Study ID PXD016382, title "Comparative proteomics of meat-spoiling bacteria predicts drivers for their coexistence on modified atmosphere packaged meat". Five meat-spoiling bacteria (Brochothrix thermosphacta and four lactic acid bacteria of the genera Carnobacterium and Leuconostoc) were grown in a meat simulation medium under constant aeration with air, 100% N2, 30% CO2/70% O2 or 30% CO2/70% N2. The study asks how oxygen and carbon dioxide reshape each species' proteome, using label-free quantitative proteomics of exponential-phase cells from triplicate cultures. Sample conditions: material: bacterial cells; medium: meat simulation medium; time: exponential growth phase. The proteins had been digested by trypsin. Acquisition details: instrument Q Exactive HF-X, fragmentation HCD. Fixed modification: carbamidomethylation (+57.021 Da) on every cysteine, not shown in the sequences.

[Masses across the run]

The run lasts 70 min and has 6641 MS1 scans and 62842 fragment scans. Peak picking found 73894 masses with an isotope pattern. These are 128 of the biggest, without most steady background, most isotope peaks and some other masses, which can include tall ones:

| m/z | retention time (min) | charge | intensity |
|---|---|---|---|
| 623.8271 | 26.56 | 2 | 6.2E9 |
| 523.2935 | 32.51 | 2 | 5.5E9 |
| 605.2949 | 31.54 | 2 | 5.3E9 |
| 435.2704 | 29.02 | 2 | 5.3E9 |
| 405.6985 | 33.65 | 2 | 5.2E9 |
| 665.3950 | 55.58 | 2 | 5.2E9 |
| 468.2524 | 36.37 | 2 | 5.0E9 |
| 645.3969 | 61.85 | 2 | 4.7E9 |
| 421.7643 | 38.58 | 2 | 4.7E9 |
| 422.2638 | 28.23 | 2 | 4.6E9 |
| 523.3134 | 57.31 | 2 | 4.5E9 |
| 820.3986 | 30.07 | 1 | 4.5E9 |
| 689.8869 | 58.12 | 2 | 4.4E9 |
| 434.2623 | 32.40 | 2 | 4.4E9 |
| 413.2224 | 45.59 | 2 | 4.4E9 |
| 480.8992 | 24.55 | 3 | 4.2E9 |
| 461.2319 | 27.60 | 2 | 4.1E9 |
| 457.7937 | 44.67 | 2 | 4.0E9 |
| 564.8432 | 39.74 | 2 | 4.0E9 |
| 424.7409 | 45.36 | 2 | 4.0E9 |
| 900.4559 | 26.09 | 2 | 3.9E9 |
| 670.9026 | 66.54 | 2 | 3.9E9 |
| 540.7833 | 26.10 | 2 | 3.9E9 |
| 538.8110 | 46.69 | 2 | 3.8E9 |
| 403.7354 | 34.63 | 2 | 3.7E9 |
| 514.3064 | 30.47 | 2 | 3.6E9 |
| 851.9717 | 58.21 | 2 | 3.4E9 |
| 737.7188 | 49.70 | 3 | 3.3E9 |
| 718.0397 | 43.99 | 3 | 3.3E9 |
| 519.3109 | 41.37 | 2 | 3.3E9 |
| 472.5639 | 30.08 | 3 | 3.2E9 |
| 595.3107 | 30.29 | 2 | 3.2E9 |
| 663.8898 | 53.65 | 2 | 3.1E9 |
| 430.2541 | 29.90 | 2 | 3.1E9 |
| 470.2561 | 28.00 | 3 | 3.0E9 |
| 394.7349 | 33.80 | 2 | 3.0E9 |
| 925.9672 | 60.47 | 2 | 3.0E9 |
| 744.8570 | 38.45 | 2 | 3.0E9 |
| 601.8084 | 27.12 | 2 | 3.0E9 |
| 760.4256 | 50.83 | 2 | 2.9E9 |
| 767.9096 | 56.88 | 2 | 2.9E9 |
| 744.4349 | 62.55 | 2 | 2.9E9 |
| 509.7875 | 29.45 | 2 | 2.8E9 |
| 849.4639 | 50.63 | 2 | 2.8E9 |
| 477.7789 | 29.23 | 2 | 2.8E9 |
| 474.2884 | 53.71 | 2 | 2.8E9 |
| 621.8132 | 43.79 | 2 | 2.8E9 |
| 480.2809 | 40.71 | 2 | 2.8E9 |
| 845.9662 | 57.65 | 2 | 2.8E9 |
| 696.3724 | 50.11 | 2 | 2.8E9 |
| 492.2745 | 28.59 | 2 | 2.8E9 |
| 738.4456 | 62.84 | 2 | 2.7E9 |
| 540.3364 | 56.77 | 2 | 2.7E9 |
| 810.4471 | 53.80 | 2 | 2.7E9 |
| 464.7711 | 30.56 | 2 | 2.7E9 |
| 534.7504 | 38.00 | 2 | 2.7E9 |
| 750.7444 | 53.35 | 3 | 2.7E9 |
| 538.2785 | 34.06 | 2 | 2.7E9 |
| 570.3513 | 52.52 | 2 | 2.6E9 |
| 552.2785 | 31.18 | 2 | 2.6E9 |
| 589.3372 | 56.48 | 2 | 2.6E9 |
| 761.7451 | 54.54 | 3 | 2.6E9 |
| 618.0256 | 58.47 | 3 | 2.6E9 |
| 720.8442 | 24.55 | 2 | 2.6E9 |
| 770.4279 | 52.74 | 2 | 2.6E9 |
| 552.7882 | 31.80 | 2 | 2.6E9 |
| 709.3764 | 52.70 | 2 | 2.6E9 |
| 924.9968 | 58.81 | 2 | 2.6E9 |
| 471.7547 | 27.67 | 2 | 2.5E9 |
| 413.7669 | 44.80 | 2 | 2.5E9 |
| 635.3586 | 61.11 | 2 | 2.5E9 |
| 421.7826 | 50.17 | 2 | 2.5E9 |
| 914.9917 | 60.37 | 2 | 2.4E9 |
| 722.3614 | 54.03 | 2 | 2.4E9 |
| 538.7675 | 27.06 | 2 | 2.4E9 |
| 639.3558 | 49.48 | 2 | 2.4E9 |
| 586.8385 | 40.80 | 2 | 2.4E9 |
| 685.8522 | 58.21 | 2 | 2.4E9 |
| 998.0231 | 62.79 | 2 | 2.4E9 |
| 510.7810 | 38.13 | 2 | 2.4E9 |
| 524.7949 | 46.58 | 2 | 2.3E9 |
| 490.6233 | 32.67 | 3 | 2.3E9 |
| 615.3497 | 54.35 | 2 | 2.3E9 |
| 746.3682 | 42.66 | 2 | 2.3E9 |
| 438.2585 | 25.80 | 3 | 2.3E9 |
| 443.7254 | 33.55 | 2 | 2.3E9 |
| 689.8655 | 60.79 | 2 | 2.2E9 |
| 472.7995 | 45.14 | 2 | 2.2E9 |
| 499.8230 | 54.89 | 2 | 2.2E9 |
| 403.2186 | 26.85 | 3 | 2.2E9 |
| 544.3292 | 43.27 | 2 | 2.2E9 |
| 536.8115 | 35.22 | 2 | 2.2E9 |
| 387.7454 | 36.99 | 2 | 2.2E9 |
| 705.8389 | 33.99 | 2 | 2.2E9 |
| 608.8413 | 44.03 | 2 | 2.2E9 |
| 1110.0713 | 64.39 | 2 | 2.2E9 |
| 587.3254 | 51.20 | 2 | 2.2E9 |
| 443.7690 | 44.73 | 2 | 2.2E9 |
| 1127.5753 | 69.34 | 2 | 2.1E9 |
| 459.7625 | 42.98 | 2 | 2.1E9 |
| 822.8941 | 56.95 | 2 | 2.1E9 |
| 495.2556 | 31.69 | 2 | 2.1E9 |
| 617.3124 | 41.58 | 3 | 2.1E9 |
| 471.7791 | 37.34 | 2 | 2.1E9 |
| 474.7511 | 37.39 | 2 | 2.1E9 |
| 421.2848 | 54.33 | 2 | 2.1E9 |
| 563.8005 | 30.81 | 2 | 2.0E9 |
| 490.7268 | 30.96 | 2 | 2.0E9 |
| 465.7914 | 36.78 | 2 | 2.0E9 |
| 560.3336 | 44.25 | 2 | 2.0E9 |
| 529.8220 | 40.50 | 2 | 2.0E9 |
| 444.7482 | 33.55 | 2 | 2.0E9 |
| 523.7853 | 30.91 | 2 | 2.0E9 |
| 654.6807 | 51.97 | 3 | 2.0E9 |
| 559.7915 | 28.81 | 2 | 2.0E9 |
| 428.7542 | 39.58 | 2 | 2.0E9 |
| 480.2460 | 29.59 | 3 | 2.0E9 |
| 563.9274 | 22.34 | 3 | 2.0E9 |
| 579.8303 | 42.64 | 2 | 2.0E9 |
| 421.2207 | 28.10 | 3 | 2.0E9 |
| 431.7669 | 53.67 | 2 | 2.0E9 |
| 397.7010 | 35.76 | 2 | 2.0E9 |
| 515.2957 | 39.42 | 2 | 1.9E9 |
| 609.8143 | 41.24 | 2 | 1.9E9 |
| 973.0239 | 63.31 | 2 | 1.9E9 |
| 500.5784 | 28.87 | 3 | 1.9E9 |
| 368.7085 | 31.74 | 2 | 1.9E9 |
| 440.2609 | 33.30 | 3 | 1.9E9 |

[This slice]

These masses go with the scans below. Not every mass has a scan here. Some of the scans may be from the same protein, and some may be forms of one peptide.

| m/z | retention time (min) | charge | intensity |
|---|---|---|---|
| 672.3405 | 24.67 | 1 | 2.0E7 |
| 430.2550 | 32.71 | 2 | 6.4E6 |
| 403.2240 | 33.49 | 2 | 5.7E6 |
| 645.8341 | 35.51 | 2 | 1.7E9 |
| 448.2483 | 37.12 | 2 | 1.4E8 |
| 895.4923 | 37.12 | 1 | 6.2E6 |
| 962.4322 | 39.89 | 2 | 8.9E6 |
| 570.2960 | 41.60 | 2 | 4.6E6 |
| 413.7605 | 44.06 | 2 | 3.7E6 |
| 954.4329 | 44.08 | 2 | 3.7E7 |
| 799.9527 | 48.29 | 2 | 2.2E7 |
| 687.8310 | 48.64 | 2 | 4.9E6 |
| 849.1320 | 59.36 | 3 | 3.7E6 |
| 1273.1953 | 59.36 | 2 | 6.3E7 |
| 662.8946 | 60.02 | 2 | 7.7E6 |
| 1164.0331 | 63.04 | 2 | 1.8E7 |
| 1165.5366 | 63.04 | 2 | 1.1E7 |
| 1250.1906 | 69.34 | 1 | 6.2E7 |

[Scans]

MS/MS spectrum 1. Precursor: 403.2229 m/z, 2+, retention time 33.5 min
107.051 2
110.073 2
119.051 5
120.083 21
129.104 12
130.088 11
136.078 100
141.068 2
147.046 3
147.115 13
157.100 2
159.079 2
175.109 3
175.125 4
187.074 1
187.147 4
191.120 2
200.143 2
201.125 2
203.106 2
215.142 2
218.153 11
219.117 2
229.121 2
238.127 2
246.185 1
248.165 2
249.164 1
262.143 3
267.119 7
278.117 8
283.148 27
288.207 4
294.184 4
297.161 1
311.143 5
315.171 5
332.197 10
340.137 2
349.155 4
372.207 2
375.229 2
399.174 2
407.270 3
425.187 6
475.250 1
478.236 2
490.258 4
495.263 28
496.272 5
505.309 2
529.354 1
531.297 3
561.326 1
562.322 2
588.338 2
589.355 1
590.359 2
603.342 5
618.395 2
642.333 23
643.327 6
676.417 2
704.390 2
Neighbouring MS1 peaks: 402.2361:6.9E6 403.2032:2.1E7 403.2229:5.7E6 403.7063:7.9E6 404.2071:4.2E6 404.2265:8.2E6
Fragment assignments:
| m/z | ion |
|---|---|
| 147.115 | y1 |
| 262.143 | y2 |
| 375.229 | y3 |
| 490.258 | y4 |
| 603.342 | y5 |
| 704.390 | y6 |
| 203.106 | b2 |
| 129.104 | y1-H2O |
| 130.088 | y1-NH3 |
| 175.109 | a2 |
First choice: TTIDLDK - fairly confident
From: Lipoprotein (RAK27_10990, A0AAW9JR54)

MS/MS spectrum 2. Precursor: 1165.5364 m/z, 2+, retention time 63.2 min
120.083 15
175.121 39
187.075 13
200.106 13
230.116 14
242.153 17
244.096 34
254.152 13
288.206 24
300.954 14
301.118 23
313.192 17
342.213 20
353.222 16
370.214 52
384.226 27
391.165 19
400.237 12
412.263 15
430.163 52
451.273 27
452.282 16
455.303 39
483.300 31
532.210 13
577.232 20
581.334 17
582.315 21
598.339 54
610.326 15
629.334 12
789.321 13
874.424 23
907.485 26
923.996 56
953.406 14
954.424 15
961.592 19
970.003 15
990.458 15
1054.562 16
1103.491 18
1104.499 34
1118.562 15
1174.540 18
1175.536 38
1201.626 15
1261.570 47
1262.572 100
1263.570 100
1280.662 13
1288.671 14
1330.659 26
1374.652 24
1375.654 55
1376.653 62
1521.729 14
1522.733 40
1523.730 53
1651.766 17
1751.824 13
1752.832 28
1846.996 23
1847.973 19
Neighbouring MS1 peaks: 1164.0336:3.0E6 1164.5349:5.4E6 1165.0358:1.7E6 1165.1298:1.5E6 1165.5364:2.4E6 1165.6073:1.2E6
Fragment assignments:
| m/z | ion |
|---|---|
| 175.121 | y1 |
| 288.206 | y2 |
| 451.273 | y3 |
| 582.315 | y4 |
| 874.424 | y6 |
| 1103.491 | y8 |
| 187.075 | b2 |
| 301.118 | b3 |
| 430.163 | b4 |
| 577.232 | b5 |
| 120.083 | Imm-F |
First choice: DANEFTTFLTSNDYEMYIR - confident
From: a variant or close relative of Uncharacterized protein (RAK27_06285, A0AAW9JXA3)

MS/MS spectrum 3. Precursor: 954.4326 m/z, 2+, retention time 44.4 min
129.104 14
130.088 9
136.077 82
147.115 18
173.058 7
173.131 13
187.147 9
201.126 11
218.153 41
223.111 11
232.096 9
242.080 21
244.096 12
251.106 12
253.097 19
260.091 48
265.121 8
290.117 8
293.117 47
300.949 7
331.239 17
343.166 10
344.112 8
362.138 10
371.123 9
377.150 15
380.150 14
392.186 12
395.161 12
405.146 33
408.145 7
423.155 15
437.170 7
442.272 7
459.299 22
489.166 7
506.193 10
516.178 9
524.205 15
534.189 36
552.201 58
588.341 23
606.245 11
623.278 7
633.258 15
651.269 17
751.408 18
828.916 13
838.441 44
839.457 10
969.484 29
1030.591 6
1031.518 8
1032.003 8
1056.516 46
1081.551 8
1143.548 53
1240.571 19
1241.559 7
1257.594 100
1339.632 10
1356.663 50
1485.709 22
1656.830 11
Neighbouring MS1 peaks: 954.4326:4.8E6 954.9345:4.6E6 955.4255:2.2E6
Fragment assignments:
| m/z | ion |
|---|---|
| 147.115 | y1 |
| 218.153 | y2 |
| 331.239 | y3 |
| 459.299 | y4 |
| 588.341 | y5 |
| 751.408 | y6 |
| 838.441 | y7 |
| 969.484 | y8 |
| 1056.516 | y9 |
| 1143.548 | y10 |
| 1257.594 | y11 |
| 1356.663 | y12 |
| 1485.709 | y13 |
| 173.058 | b2 |
| 260.091 | b3 |
| 423.155 | b4 |
| 552.201 | b5 |
| 651.269 | b6 |
| 129.104 | y1-H2O |
| 130.088 | y1-NH3 |
| 201.126 | y2-NH3 |
| 442.272 | y4-NH3 |
| 1240.571 | y11-NH3 |
| 1339.632 | y12-NH3 |
| 242.080 | b3-H2O |
| 405.146 | b4-H2O |
| 534.189 | b5-H2O |
| 633.258 | b6-H2O |
| 232.096 | a3 |
| 395.161 | a4 |
| 524.205 | a5 |
| 623.278 | a6 |
| 223.111 | internal-SY-CO |
| 251.106 | internal-SY |
| 265.121 | internal-YE-CO |
| 293.117 | internal-YE |
| 343.166 | internal-EVN |
| 362.138 | internal-SYE-H2O |
| 380.150 | internal-SYE |
| 392.186 | internal-YEV |
| 437.170 | internal-GSYE |
| 136.077 | Imm-Y |
First choice: DGSYEVNSSMSYEQIAK - confident
From: Uncharacterized protein (RAK27_06285, A0AAW9JXA3)

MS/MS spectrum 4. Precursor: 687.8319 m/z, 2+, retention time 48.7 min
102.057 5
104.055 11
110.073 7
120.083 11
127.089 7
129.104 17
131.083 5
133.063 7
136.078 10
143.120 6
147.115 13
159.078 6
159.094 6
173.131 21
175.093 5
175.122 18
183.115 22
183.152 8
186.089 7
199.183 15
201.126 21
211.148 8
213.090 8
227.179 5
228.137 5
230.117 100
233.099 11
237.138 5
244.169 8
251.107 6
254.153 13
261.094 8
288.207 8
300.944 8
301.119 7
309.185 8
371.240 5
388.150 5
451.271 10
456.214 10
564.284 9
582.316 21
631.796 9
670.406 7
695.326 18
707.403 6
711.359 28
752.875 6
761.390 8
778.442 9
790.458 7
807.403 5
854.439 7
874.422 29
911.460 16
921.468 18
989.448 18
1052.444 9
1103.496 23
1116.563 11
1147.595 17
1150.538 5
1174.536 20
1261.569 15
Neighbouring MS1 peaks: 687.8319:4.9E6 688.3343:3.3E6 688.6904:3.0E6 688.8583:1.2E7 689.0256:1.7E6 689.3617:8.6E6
Fragment assignments:
| m/z | ion |
|---|---|
| 175.122 | y1 |
| 288.207 | y2 |
| 451.271 | y3 |
| 582.316 | y4 |
| 711.359 | y5 |
| 874.422 | y6 |
| 989.448 | y7 |
| 1103.496 | y8 |
| 1174.536 | y9 |
| 1261.569 | y10 |
| 201.126 | b2 |
| 183.115 | b2-H2O |
| 254.153 | b3-H2O |
| 173.131 | a2 |
| 244.169 | a3 |
| 301.119 | internal-AND |
| 388.150 | internal-SAND |
| 102.057 | Imm-E |
| 104.055 | Imm-M |
| 136.078 | Imm-Y |
First choice: LSANDYEMYIR - confident
From: Uncharacterized protein (RAK27_06285, A0AAW9JXA3)

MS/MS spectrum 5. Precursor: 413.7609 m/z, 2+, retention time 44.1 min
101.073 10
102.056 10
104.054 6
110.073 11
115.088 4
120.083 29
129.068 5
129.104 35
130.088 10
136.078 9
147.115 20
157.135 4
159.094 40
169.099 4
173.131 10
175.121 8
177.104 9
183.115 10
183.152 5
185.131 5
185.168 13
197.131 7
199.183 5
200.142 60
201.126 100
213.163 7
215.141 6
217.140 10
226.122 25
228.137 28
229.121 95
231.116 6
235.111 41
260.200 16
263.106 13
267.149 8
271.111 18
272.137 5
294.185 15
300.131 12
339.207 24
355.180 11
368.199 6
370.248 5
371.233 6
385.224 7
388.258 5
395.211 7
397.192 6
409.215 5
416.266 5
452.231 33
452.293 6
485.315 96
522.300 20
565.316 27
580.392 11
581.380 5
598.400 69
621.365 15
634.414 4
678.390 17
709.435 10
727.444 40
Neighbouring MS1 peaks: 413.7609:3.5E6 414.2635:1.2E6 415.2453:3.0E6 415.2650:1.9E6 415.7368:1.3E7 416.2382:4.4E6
Fragment assignments:
| m/z | ion |
|---|---|
| 147.115 | y1 |
| 260.200 | y2 |
| 388.258 | y3 |
| 485.315 | y4 |
| 598.400 | y5 |
| 727.444 | y6 |
| 229.121 | b2 |
| 129.104 | y1-H2O |
| 130.088 | y1-NH3 |
| 370.248 | y3-H2O |
| 371.233 | y3-NH3 |
| 709.435 | y6-H2O |
| 201.126 | a2 |
| 339.207 | internal-LPQ |
| 452.293 | internal-LPQL |
| 101.073 | Imm-Q |
| 102.056 | Imm-E |
First choice: VELPQLK - confident
From: Lipoprotein (RAK27_10990, A0AAW9JR54)

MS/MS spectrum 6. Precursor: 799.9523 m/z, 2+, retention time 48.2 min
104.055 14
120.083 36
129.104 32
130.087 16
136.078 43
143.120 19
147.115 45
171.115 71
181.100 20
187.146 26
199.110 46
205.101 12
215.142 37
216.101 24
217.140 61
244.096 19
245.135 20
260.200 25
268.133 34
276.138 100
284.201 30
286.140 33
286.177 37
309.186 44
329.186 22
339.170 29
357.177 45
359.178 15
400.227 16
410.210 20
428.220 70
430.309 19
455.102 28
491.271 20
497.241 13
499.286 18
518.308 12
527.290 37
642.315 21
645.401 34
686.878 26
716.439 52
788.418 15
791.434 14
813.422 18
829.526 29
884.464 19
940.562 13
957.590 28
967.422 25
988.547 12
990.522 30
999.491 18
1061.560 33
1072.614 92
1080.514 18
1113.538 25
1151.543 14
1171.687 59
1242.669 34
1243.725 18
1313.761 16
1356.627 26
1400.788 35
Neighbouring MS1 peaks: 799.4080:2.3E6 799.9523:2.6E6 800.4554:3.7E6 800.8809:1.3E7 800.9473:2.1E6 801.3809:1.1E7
Fragment assignments:
| m/z | ion |
|---|---|
| 147.115 | y1 |
| 260.200 | y2 |
| 430.309 | y4 |
| 645.401 | y6 |
| 716.439 | y7 |
| 829.526 | y8 |
| 957.590 | y9 |
| 1072.614 | y10 |
| 1171.687 | y11 |
| 1313.761 | y13 |
| 1400.788 | y14 |
| 199.110 | b2 |
| 286.140 | b3 |
| 428.220 | b5 |
| 527.290 | b6 |
| 642.315 | b7 |
| 129.104 | y1-H2O |
| 130.087 | y1-NH3 |
| 940.562 | y9-NH3 |
| 181.100 | b2-H2O |
| 268.133 | b3-H2O |
| 339.170 | b4-H2O |
| 410.210 | b5-H2O |
| 171.115 | a2 |
| 400.227 | a5 |
| 791.434 | precursor-NH3^2 |
| 216.101 | internal-SQ |
| 244.096 | internal-DQ |
| 284.201 | internal-GII |
| 329.186 | internal-SAAV |
First choice: PTSAAVDQLASQGIIK - confident
From: Uncharacterized protein (RAK27_06285, A0AAW9JXA3)

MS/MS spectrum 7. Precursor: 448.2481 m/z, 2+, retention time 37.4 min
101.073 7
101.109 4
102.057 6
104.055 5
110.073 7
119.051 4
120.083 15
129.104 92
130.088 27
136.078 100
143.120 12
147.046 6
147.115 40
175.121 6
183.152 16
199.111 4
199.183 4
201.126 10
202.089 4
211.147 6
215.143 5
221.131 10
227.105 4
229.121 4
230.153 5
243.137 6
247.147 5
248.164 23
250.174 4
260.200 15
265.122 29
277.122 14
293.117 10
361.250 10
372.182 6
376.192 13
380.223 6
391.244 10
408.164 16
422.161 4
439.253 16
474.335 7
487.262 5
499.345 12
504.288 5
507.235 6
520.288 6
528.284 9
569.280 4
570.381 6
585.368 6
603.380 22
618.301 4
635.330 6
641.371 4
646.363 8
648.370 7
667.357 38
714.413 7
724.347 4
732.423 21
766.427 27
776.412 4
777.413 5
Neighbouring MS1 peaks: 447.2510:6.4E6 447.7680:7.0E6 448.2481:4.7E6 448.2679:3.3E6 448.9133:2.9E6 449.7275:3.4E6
Fragment assignments:
| m/z | ion |
|---|---|
| 147.115 | y1 |
| 248.164 | y2 |
| 361.250 | y3 |
| 474.335 | y4 |
| 603.380 | y5 |
| 732.423 | y6 |
| 293.117 | b2 |
| 422.161 | b3 |
| 129.104 | y1-H2O |
| 130.088 | y1-NH3 |
| 230.153 | y2-H2O |
| 585.368 | y5-H2O |
| 714.413 | y6-H2O |
| 265.122 | a2 |
| 372.182 | internal-EEL |
| 101.109 | Imm-K |
| 102.057 | Imm-E |
| 136.078 | Imm-Y |
First choice: YEELLTK - confident
From: Uncharacterized protein (RAK27_06285, A0AAW9JXA3)
Another precursor seems to contribute: KVFEMIK, 2+, precursor 447.77. Ions: y2 260.200, y3 391.244, b4 504.288, y4 520.288, b5 635.330, y5 667.357, y6 766.427

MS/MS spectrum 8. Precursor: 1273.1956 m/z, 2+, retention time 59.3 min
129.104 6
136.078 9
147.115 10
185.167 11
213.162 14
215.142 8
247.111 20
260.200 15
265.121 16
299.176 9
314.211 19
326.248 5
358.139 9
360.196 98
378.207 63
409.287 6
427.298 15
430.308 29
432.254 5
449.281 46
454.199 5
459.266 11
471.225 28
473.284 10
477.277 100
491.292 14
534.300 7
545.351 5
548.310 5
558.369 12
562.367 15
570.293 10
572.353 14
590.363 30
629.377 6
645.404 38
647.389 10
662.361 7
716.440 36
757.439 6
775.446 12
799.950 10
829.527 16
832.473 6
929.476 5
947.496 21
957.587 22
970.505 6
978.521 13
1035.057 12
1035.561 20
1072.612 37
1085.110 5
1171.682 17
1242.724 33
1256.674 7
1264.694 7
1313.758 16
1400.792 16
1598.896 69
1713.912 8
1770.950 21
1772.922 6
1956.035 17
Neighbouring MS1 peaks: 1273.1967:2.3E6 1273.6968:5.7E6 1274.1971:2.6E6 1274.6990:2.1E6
Relative to scan 6, the neutral mass is about 946.49 Da heavier. Recurring here: that scan's y6, y7, y8, y9, y10, y11, y13 and y14.
Fragment assignments:
| m/z | ion |
|---|---|
| 147.115 | y1 |
| 260.200 | y2 |
| 430.308 | y4 |
| 558.369 | y5 |
| 645.404 | y6 |
| 716.440 | y7 |
| 829.527 | y8 |
| 957.587 | y9 |
| 1072.612 | y10 |
| 1171.682 | y11 |
| 1242.724 | y12 |
| 1313.758 | y13 |
| 1400.792 | y14 |
| 1598.896 | y16 |
| 799.950 | y16^2 |
| 1713.912 | y17 |
| 1770.950 | y18 |
| 1956.035 | y20 |
| 978.521 | y20^2 |
| 1035.057 | y21^2 |
| 265.121 | b2 |
| 378.207 | b3 |
| 477.277 | b4 |
| 590.363 | b5 |
| 647.389 | b6 |
| 775.446 | b7 |
| 832.473 | b8 |
| 947.496 | b9 |
| 129.104 | y1-H2O |
| 247.111 | b2-H2O |
| 360.196 | b3-H2O |
| 459.266 | b4-H2O |
| 572.353 | b5-H2O |
| 629.377 | b6-H2O |
| 757.439 | b7-H2O |
| 929.476 | b9-H2O |
| 449.281 | a4 |
| 562.367 | a5 |
| 1264.694 | precursor-NH3^2 |
| 185.167 | internal-LV-CO |
| 213.162 | internal-LV |
| 215.142 | internal-TL |
| 299.176 | internal-IGQ |
| 314.211 | internal-TLV |
| 326.248 | internal-LVI |
| 358.139 | internal-GQGD |
| 427.298 | internal-TLVI |
| 136.078 | Imm-Y |
| 1035.561 | y21^2+i |
First choice: YTLVIGQGDPTSAAVDQLASQGIIK - confident
From: Uncharacterized protein (RAK27_06285, A0AAW9JXA3)

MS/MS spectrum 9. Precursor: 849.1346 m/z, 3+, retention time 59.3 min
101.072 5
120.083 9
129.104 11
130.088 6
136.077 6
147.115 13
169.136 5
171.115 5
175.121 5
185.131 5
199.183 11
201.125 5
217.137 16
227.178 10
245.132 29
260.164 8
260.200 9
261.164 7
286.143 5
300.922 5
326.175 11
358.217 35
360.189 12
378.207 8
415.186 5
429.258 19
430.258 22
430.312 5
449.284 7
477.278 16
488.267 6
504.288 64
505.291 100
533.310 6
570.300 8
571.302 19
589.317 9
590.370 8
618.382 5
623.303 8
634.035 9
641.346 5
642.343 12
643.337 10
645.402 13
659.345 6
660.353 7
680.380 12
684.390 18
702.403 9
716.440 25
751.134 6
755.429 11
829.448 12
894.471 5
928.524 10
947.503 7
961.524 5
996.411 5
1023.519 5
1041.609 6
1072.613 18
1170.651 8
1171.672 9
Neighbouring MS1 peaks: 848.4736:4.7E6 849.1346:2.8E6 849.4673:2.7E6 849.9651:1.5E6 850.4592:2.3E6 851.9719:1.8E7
The same neutral mass as scan 8, at another charge and at about the same time. Recurring here: that scan's b4, b9, y1, y2, y4, y6, y7 and y10.
Fragment assignments:
| m/z | ion |
|---|---|
| 147.115 | y1 |
| 260.200 | y2 |
| 430.312 | y4 |
| 645.402 | y6 |
| 716.440 | y7 |
| 1072.613 | y10 |
| 378.207 | b3 |
| 477.278 | b4 |
| 947.503 | b9 |
| 129.104 | y1-H2O |
| 130.088 | y1-NH3 |
| 449.284 | a4 |
| 101.072 | Imm-Q |
| 136.077 | Imm-Y |
First choice: YTLVIGQGDPTSAAVDQLASQGIIK - fairly confident
From: Uncharacterized protein (RAK27_06285, A0AAW9JXA3)

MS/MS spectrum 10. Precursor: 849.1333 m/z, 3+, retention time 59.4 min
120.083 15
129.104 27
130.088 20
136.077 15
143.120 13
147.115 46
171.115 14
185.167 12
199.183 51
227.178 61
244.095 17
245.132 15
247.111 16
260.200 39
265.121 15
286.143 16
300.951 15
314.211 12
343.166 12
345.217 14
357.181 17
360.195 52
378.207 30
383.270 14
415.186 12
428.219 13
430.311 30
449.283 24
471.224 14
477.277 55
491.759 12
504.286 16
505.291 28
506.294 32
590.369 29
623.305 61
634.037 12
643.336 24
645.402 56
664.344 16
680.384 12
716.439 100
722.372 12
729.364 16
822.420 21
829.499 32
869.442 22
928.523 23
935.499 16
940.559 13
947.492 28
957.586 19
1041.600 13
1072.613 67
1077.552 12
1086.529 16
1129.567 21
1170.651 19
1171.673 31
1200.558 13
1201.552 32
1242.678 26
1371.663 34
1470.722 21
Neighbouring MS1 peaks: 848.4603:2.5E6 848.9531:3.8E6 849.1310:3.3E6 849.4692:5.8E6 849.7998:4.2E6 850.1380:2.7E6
Same neutral mass as scan 8, at another charge and at about the same time. Recurring here: scan 8's y1, y2, y4, y6, y7, y9, y10 and y11.
Fragment assignments:
| m/z | ion |
|---|---|
| 147.115 | y1 |
| 260.200 | y2 |
| 430.311 | y4 |
| 645.402 | y6 |
| 716.439 | y7 |
| 957.586 | y9 |
| 1072.613 | y10 |
| 1171.673 | y11 |
| 265.121 | b2 |
| 378.207 | b3 |
| 477.277 | b4 |
| 590.369 | b5 |
| 947.492 | b9 |
| 129.104 | y1-H2O |
| 130.088 | y1-NH3 |
| 940.559 | y9-NH3 |
| 247.111 | b2-H2O |
| 360.195 | b3-H2O |
| 449.283 | a4 |
| 143.120 | internal-IG-CO |
| 171.115 | internal-IG |
| 244.095 | internal-DQ |
| 286.143 | internal-PTS |
| 314.211 | internal-TLV |
| 343.166 | internal-VDQ |
| 357.181 | internal-DQL |
| 428.219 | internal-DQLA |
| 136.077 | Imm-Y |
First choice: YTLVIGQGDPTSAAVDQLASQGIIK - confident
From: Uncharacterized protein (RAK27_06285, A0AAW9JXA3)
Another precursor seems to contribute: IIVGLDDTFVPMGYR, 2+, precursor 848.46. Ions: b2 227.178, b4 383.270, y5 623.305, y6 722.372, y7 869.442, b11 1170.651, y10 1200.558

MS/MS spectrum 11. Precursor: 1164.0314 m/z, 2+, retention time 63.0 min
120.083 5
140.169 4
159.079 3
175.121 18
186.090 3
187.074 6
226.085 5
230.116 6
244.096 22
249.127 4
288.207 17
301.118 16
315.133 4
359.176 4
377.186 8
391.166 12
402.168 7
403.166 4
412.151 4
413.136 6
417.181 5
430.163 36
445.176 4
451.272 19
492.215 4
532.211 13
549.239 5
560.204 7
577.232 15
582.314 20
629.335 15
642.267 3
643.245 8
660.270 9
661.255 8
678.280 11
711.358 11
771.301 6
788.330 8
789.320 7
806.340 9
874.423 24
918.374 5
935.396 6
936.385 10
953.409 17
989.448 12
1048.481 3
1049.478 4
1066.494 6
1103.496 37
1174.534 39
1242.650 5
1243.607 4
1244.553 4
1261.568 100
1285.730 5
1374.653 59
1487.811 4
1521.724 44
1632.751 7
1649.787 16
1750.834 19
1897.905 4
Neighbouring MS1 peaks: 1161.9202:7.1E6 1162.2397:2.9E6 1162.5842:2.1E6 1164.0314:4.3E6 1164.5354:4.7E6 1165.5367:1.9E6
Compared with scan 4, this peptide measures about 952.40 Da heavier. The peaks in common include scan 4's y3, y4, y5, y6, y7, y8, y9 and y10.
Fragment assignments:
| m/z | ion |
|---|---|
| 175.121 | y1 |
| 288.207 | y2 |
| 451.272 | y3 |
| 582.314 | y4 |
| 711.358 | y5 |
| 874.423 | y6 |
| 989.448 | y7 |
| 1103.496 | y8 |
| 1174.534 | y9 |
| 1261.568 | y10 |
| 1374.653 | y11 |
| 1521.724 | y12 |
| 1649.787 | y13 |
| 1750.834 | y14 |
| 1897.905 | y15 |
| 187.074 | b2 |
| 301.118 | b3 |
| 430.163 | b4 |
| 577.232 | b5 |
| 678.280 | b6 |
| 806.340 | b7 |
| 953.409 | b8 |
| 1066.494 | b9 |
| 1632.751 | y13-NH3 |
| 412.151 | b4-H2O |
| 413.136 | b4-NH3 |
| 560.204 | b5-NH3 |
| 660.270 | b6-H2O |
| 661.255 | b6-NH3 |
| 788.330 | b7-H2O |
| 789.320 | b7-NH3 |
| 935.396 | b8-H2O |
| 936.385 | b8-NH3 |
| 1048.481 | b9-H2O |
| 1049.478 | b9-NH3 |
| 159.079 | a2 |
| 402.168 | a4 |
| 549.239 | a5 |
| 186.090 | internal-AN |
| 226.085 | internal-NE-H2O |
| 230.116 | internal-TQ |
| 244.096 | internal-NE |
| 249.127 | internal-FT |
| 315.133 | internal-ANE |
| 359.176 | internal-FTQ-H2O |
| 377.186 | internal-FTQ |
| 391.166 | internal-NEF |
| 492.215 | internal-NEFT |
| 120.083 | Imm-F |
First choice: DANEFTQFLSANDYEMYIR - confident
From: Uncharacterized protein (RAK27_06285, A0AAW9JXA3)

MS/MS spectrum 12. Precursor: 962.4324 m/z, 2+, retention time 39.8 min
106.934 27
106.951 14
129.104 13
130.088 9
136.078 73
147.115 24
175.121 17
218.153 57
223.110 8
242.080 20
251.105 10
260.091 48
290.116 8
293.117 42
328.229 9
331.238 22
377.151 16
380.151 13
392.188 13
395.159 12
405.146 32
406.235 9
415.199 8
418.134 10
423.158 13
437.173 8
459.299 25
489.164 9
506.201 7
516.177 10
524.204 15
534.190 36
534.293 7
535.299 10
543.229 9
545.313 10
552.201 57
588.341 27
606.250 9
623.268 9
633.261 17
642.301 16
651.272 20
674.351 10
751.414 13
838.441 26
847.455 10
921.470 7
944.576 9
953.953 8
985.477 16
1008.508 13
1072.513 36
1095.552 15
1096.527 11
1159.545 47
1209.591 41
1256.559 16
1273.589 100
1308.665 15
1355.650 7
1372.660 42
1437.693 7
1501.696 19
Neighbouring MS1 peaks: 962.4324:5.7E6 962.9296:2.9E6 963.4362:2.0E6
Against scan 3, this peptide measures about 16.00 Da heavier. Recurring here: that scan's b6, y1, y2, y3, y4, y5, y6 and y7. Moved by the same mass: scan 3's y8 to 985.477, y9 to 1072.513, y10 to 1159.545, y11 to 1273.589, y12 to 1372.660.
Fragment assignments:
| m/z | ion |
|---|---|
| 147.115 | y1 |
| 218.153 | y2 |
| 331.238 | y3 |
| 459.299 | y4 |
| 588.341 | y5 |
| 751.414 | y6 |
| 838.441 | y7 |
| 985.477 | y8 |
| 1072.513 | y9 |
| 1159.545 | y10 |
| 1273.589 | y11 |
| 1372.660 | y12 |
| 1501.696 | y13 |
| 260.091 | b3 |
| 423.158 | b4 |
| 552.201 | b5 |
| 651.272 | b6 |
| 129.104 | y1-H2O |
| 130.088 | y1-NH3 |
| 1008.508 | y9-CH4SO |
| 1095.552 | y10-CH4SO |
| 1209.591 | y11-CH4SO |
| 1256.559 | y11-NH3 |
| 1308.665 | y12-CH4SO |
| 242.080 | b3-H2O |
| 405.146 | b4-H2O |
| 534.190 | b5-H2O |
| 633.261 | b6-H2O |
| 395.159 | a4 |
| 524.204 | a5 |
| 223.110 | internal-SY-CO |
| 251.105 | internal-SY |
| 293.117 | internal-YE |
| 380.151 | internal-SYE |
| 392.188 | internal-YEV |
| 437.173 | internal-GSYE |
| 136.078 | Imm-Y |
First choice: DGSYEVNSSM[+15.9949]SYEQIAK - confident
From: Uncharacterized protein (RAK27_06285, A0AAW9JXA3)

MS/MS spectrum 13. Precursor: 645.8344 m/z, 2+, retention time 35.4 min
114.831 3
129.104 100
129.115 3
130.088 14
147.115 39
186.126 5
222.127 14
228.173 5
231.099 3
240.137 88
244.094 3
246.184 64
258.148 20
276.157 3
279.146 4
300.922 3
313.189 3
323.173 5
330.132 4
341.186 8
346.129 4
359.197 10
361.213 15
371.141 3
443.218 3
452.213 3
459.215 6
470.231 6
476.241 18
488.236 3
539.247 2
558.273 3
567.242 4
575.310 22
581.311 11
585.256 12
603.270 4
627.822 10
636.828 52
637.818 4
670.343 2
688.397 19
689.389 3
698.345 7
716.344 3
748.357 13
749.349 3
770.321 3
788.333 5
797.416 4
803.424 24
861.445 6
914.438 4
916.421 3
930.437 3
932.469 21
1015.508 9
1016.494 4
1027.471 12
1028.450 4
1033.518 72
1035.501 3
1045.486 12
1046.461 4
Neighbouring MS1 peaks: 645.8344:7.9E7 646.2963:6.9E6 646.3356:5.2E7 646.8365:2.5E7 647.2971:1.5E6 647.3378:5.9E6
Fragment assignments:
| m/z | ion |
|---|---|
| 147.115 | y1 |
| 688.397 | y5 |
| 803.424 | y6 |
| 932.469 | y7 |
| 1033.518 | y8 |
| 581.311 | y9^2 |
| 258.148 | b2 |
| 359.197 | b3 |
| 488.236 | b4 |
| 603.270 | b5 |
| 129.104 | y1-H2O |
| 130.088 | y1-NH3 |
| 1015.508 | y8-H2O |
| 1016.494 | y8-NH3 |
| 240.137 | b2-H2O |
| 341.186 | b3-H2O |
| 470.231 | b4-H2O |
| 585.256 | b5-H2O |
| 636.828 | precursor-H2O^2 |
| 231.099 | internal-TQ[+0.9840] |
| 346.129 | internal-TQ[+0.9840]D |
| 129.115 | Imm-R |
First choice: EKTQ[+0.9840]DFHTRK - tentative; else KETQ[+0.9840]DFHTRK - doubtful

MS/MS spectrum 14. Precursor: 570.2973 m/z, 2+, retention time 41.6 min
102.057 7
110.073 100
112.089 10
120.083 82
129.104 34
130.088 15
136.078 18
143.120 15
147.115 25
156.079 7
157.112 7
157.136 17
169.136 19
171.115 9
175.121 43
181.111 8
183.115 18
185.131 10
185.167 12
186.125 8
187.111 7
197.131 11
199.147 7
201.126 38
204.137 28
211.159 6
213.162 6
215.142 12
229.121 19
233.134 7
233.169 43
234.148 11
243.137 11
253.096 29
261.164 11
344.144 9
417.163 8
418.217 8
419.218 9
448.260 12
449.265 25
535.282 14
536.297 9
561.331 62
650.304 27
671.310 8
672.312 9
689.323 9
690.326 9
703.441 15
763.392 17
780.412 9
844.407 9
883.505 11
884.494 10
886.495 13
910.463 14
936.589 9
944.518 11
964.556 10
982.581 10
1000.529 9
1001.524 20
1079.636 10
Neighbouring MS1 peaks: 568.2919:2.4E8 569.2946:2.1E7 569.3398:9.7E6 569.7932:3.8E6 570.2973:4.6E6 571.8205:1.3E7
Fragment assignments:
| m/z | ion |
|---|---|
| 147.115 | y1 |
| 234.148 | y2 |
| 535.282 | y5 |
| 650.304 | y6 |
| 763.392 | y7 |
| 910.463 | y8 |
| 229.121 | b2 |
| 129.104 | y1-H2O |
| 130.088 | y1-NH3 |
| 102.057 | a1 |
| 201.126 | a2 |
| 120.083 | Imm-F |
First choice: EVFLDSDVSK at M+1 - confident
From: Lipoprotein (RAK27_10990, A0AAW9JR54)

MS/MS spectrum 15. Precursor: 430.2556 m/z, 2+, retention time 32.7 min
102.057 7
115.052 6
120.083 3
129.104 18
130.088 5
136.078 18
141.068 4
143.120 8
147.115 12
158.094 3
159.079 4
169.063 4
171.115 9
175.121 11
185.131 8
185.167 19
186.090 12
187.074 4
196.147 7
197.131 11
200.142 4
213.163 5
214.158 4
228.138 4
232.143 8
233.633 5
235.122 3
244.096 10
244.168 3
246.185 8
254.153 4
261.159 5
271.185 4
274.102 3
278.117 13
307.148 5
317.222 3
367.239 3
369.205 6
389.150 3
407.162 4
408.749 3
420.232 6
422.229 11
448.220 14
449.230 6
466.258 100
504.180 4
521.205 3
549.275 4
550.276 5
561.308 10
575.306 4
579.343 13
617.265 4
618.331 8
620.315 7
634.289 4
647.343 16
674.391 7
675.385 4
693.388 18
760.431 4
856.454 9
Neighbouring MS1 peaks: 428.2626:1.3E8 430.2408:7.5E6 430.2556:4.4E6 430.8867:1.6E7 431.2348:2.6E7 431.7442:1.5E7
Fragment assignments:
| m/z | ion |
|---|---|
| 147.115 | y1 |
| 261.159 | y2 |
| 647.343 | y6 |
| 760.431 | y7 |
| 213.163 | b2 |
| 129.104 | y1-H2O |
| 130.088 | y1-NH3 |
| 185.167 | a2 |
First choice: VLSADLNK - leaning; else VLETGNVK - doubtful
From: Lipoprotein (RAK27_10990, A0AAW9JR54), if the peptide is right

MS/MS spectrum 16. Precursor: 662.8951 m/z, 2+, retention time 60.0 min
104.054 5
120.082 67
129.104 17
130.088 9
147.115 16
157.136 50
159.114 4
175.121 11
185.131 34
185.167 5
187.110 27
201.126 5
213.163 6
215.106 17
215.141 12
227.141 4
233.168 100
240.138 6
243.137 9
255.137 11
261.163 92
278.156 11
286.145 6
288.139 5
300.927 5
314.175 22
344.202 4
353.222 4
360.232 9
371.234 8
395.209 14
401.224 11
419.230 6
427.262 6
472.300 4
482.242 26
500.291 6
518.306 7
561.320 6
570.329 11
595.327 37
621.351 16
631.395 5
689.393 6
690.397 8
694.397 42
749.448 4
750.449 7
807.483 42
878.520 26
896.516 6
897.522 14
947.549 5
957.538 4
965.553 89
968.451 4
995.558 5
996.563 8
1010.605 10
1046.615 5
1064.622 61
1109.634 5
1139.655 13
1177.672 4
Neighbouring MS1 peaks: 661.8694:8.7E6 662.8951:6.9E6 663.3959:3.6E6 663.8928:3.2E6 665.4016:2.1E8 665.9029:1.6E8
Fragment assignments:
| m/z | ion |
|---|---|
| 175.121 | y1 |
| 395.209 | y3 |
| 482.242 | y4 |
| 595.327 | y5 |
| 694.397 | y6 |
| 807.483 | y7 |
| 878.520 | y8 |
| 965.553 | y9 |
| 1064.622 | y10 |
| 261.163 | b2 |
| 360.232 | b3 |
| 518.306 | b5 |
| 631.395 | b6 |
| 947.549 | y9-H2O |
| 1046.615 | y10-H2O |
| 500.291 | b5-H2O |
| 233.168 | a2 |
| 157.136 | internal-AL-CO |
| 159.114 | internal-VS-CO |
| 185.131 | internal-AL |
| 185.167 | internal-LV-CO |
| 187.110 | internal-VS |
| 201.126 | internal-LS |
| 213.163 | internal-LV |
| 371.234 | internal-LVSA |
| 120.082 | Imm-F |
First choice: FLVSALVLSGYR - confident
From: Uncharacterized protein (RAK27_06285, A0AAW9JXA3)

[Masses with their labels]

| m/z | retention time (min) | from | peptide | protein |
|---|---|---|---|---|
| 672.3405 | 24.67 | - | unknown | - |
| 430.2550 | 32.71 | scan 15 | VLSADLNK (uncertain) | Lipoprotein (A0AAW9JR54), if the peptide is right |
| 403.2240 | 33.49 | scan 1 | TTIDLDK | Lipoprotein (A0AAW9JR54) |
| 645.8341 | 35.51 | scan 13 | EKTQ[+0.9840]DFHTRK (only a guess) | - |
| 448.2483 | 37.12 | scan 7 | YEELLTK | Uncharacterized protein (A0AAW9JXA3) |
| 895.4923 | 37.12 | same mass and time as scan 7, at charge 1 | YEELLTK | Uncharacterized protein (A0AAW9JXA3) |
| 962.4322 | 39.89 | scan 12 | DGSYEVNSSM[+15.9949]SYEQIAK | Uncharacterized protein (A0AAW9JXA3) |
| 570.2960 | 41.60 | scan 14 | EVFLDSDVSK at M+1 | Lipoprotein (A0AAW9JR54) |
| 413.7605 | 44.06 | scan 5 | VELPQLK | Lipoprotein (A0AAW9JR54) |
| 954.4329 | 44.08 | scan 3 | DGSYEVNSSMSYEQIAK | Uncharacterized protein (A0AAW9JXA3) |
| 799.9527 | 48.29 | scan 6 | PTSAAVDQLASQGIIK | Uncharacterized protein (A0AAW9JXA3) |
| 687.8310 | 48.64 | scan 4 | LSANDYEMYIR | Uncharacterized protein (A0AAW9JXA3) |
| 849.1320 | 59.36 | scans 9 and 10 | YTLVIGQGDPTSAAVDQLASQGIIK | Uncharacterized protein (A0AAW9JXA3) |
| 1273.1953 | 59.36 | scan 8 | YTLVIGQGDPTSAAVDQLASQGIIK | Uncharacterized protein (A0AAW9JXA3) |
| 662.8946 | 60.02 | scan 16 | FLVSALVLSGYR | Uncharacterized protein (A0AAW9JXA3) |
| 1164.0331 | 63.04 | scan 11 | DANEFTQFLSANDYEMYIR | Uncharacterized protein (A0AAW9JXA3) |
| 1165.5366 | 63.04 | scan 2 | DANEFTTFLTSNDYEMYIR | a variant or close relative of Uncharacterized protein (A0AAW9JXA3) |
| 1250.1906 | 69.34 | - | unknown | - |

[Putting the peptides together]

- Scans 1, 5 and 14: 3 peptides of Lipoprotein (RAK27_10990, A0AAW9JR54). These scans cover residues 202-208, 256-262 and 307-316 of its 366 residues. Scan 15 may belong here too.
- Scans 2, 3, 4, 6, 7, 8, 9, 10, 11, 12 and 16: 8 peptides of Uncharacterized protein (RAK27_06285, A0AAW9JXA3) or of its close relatives.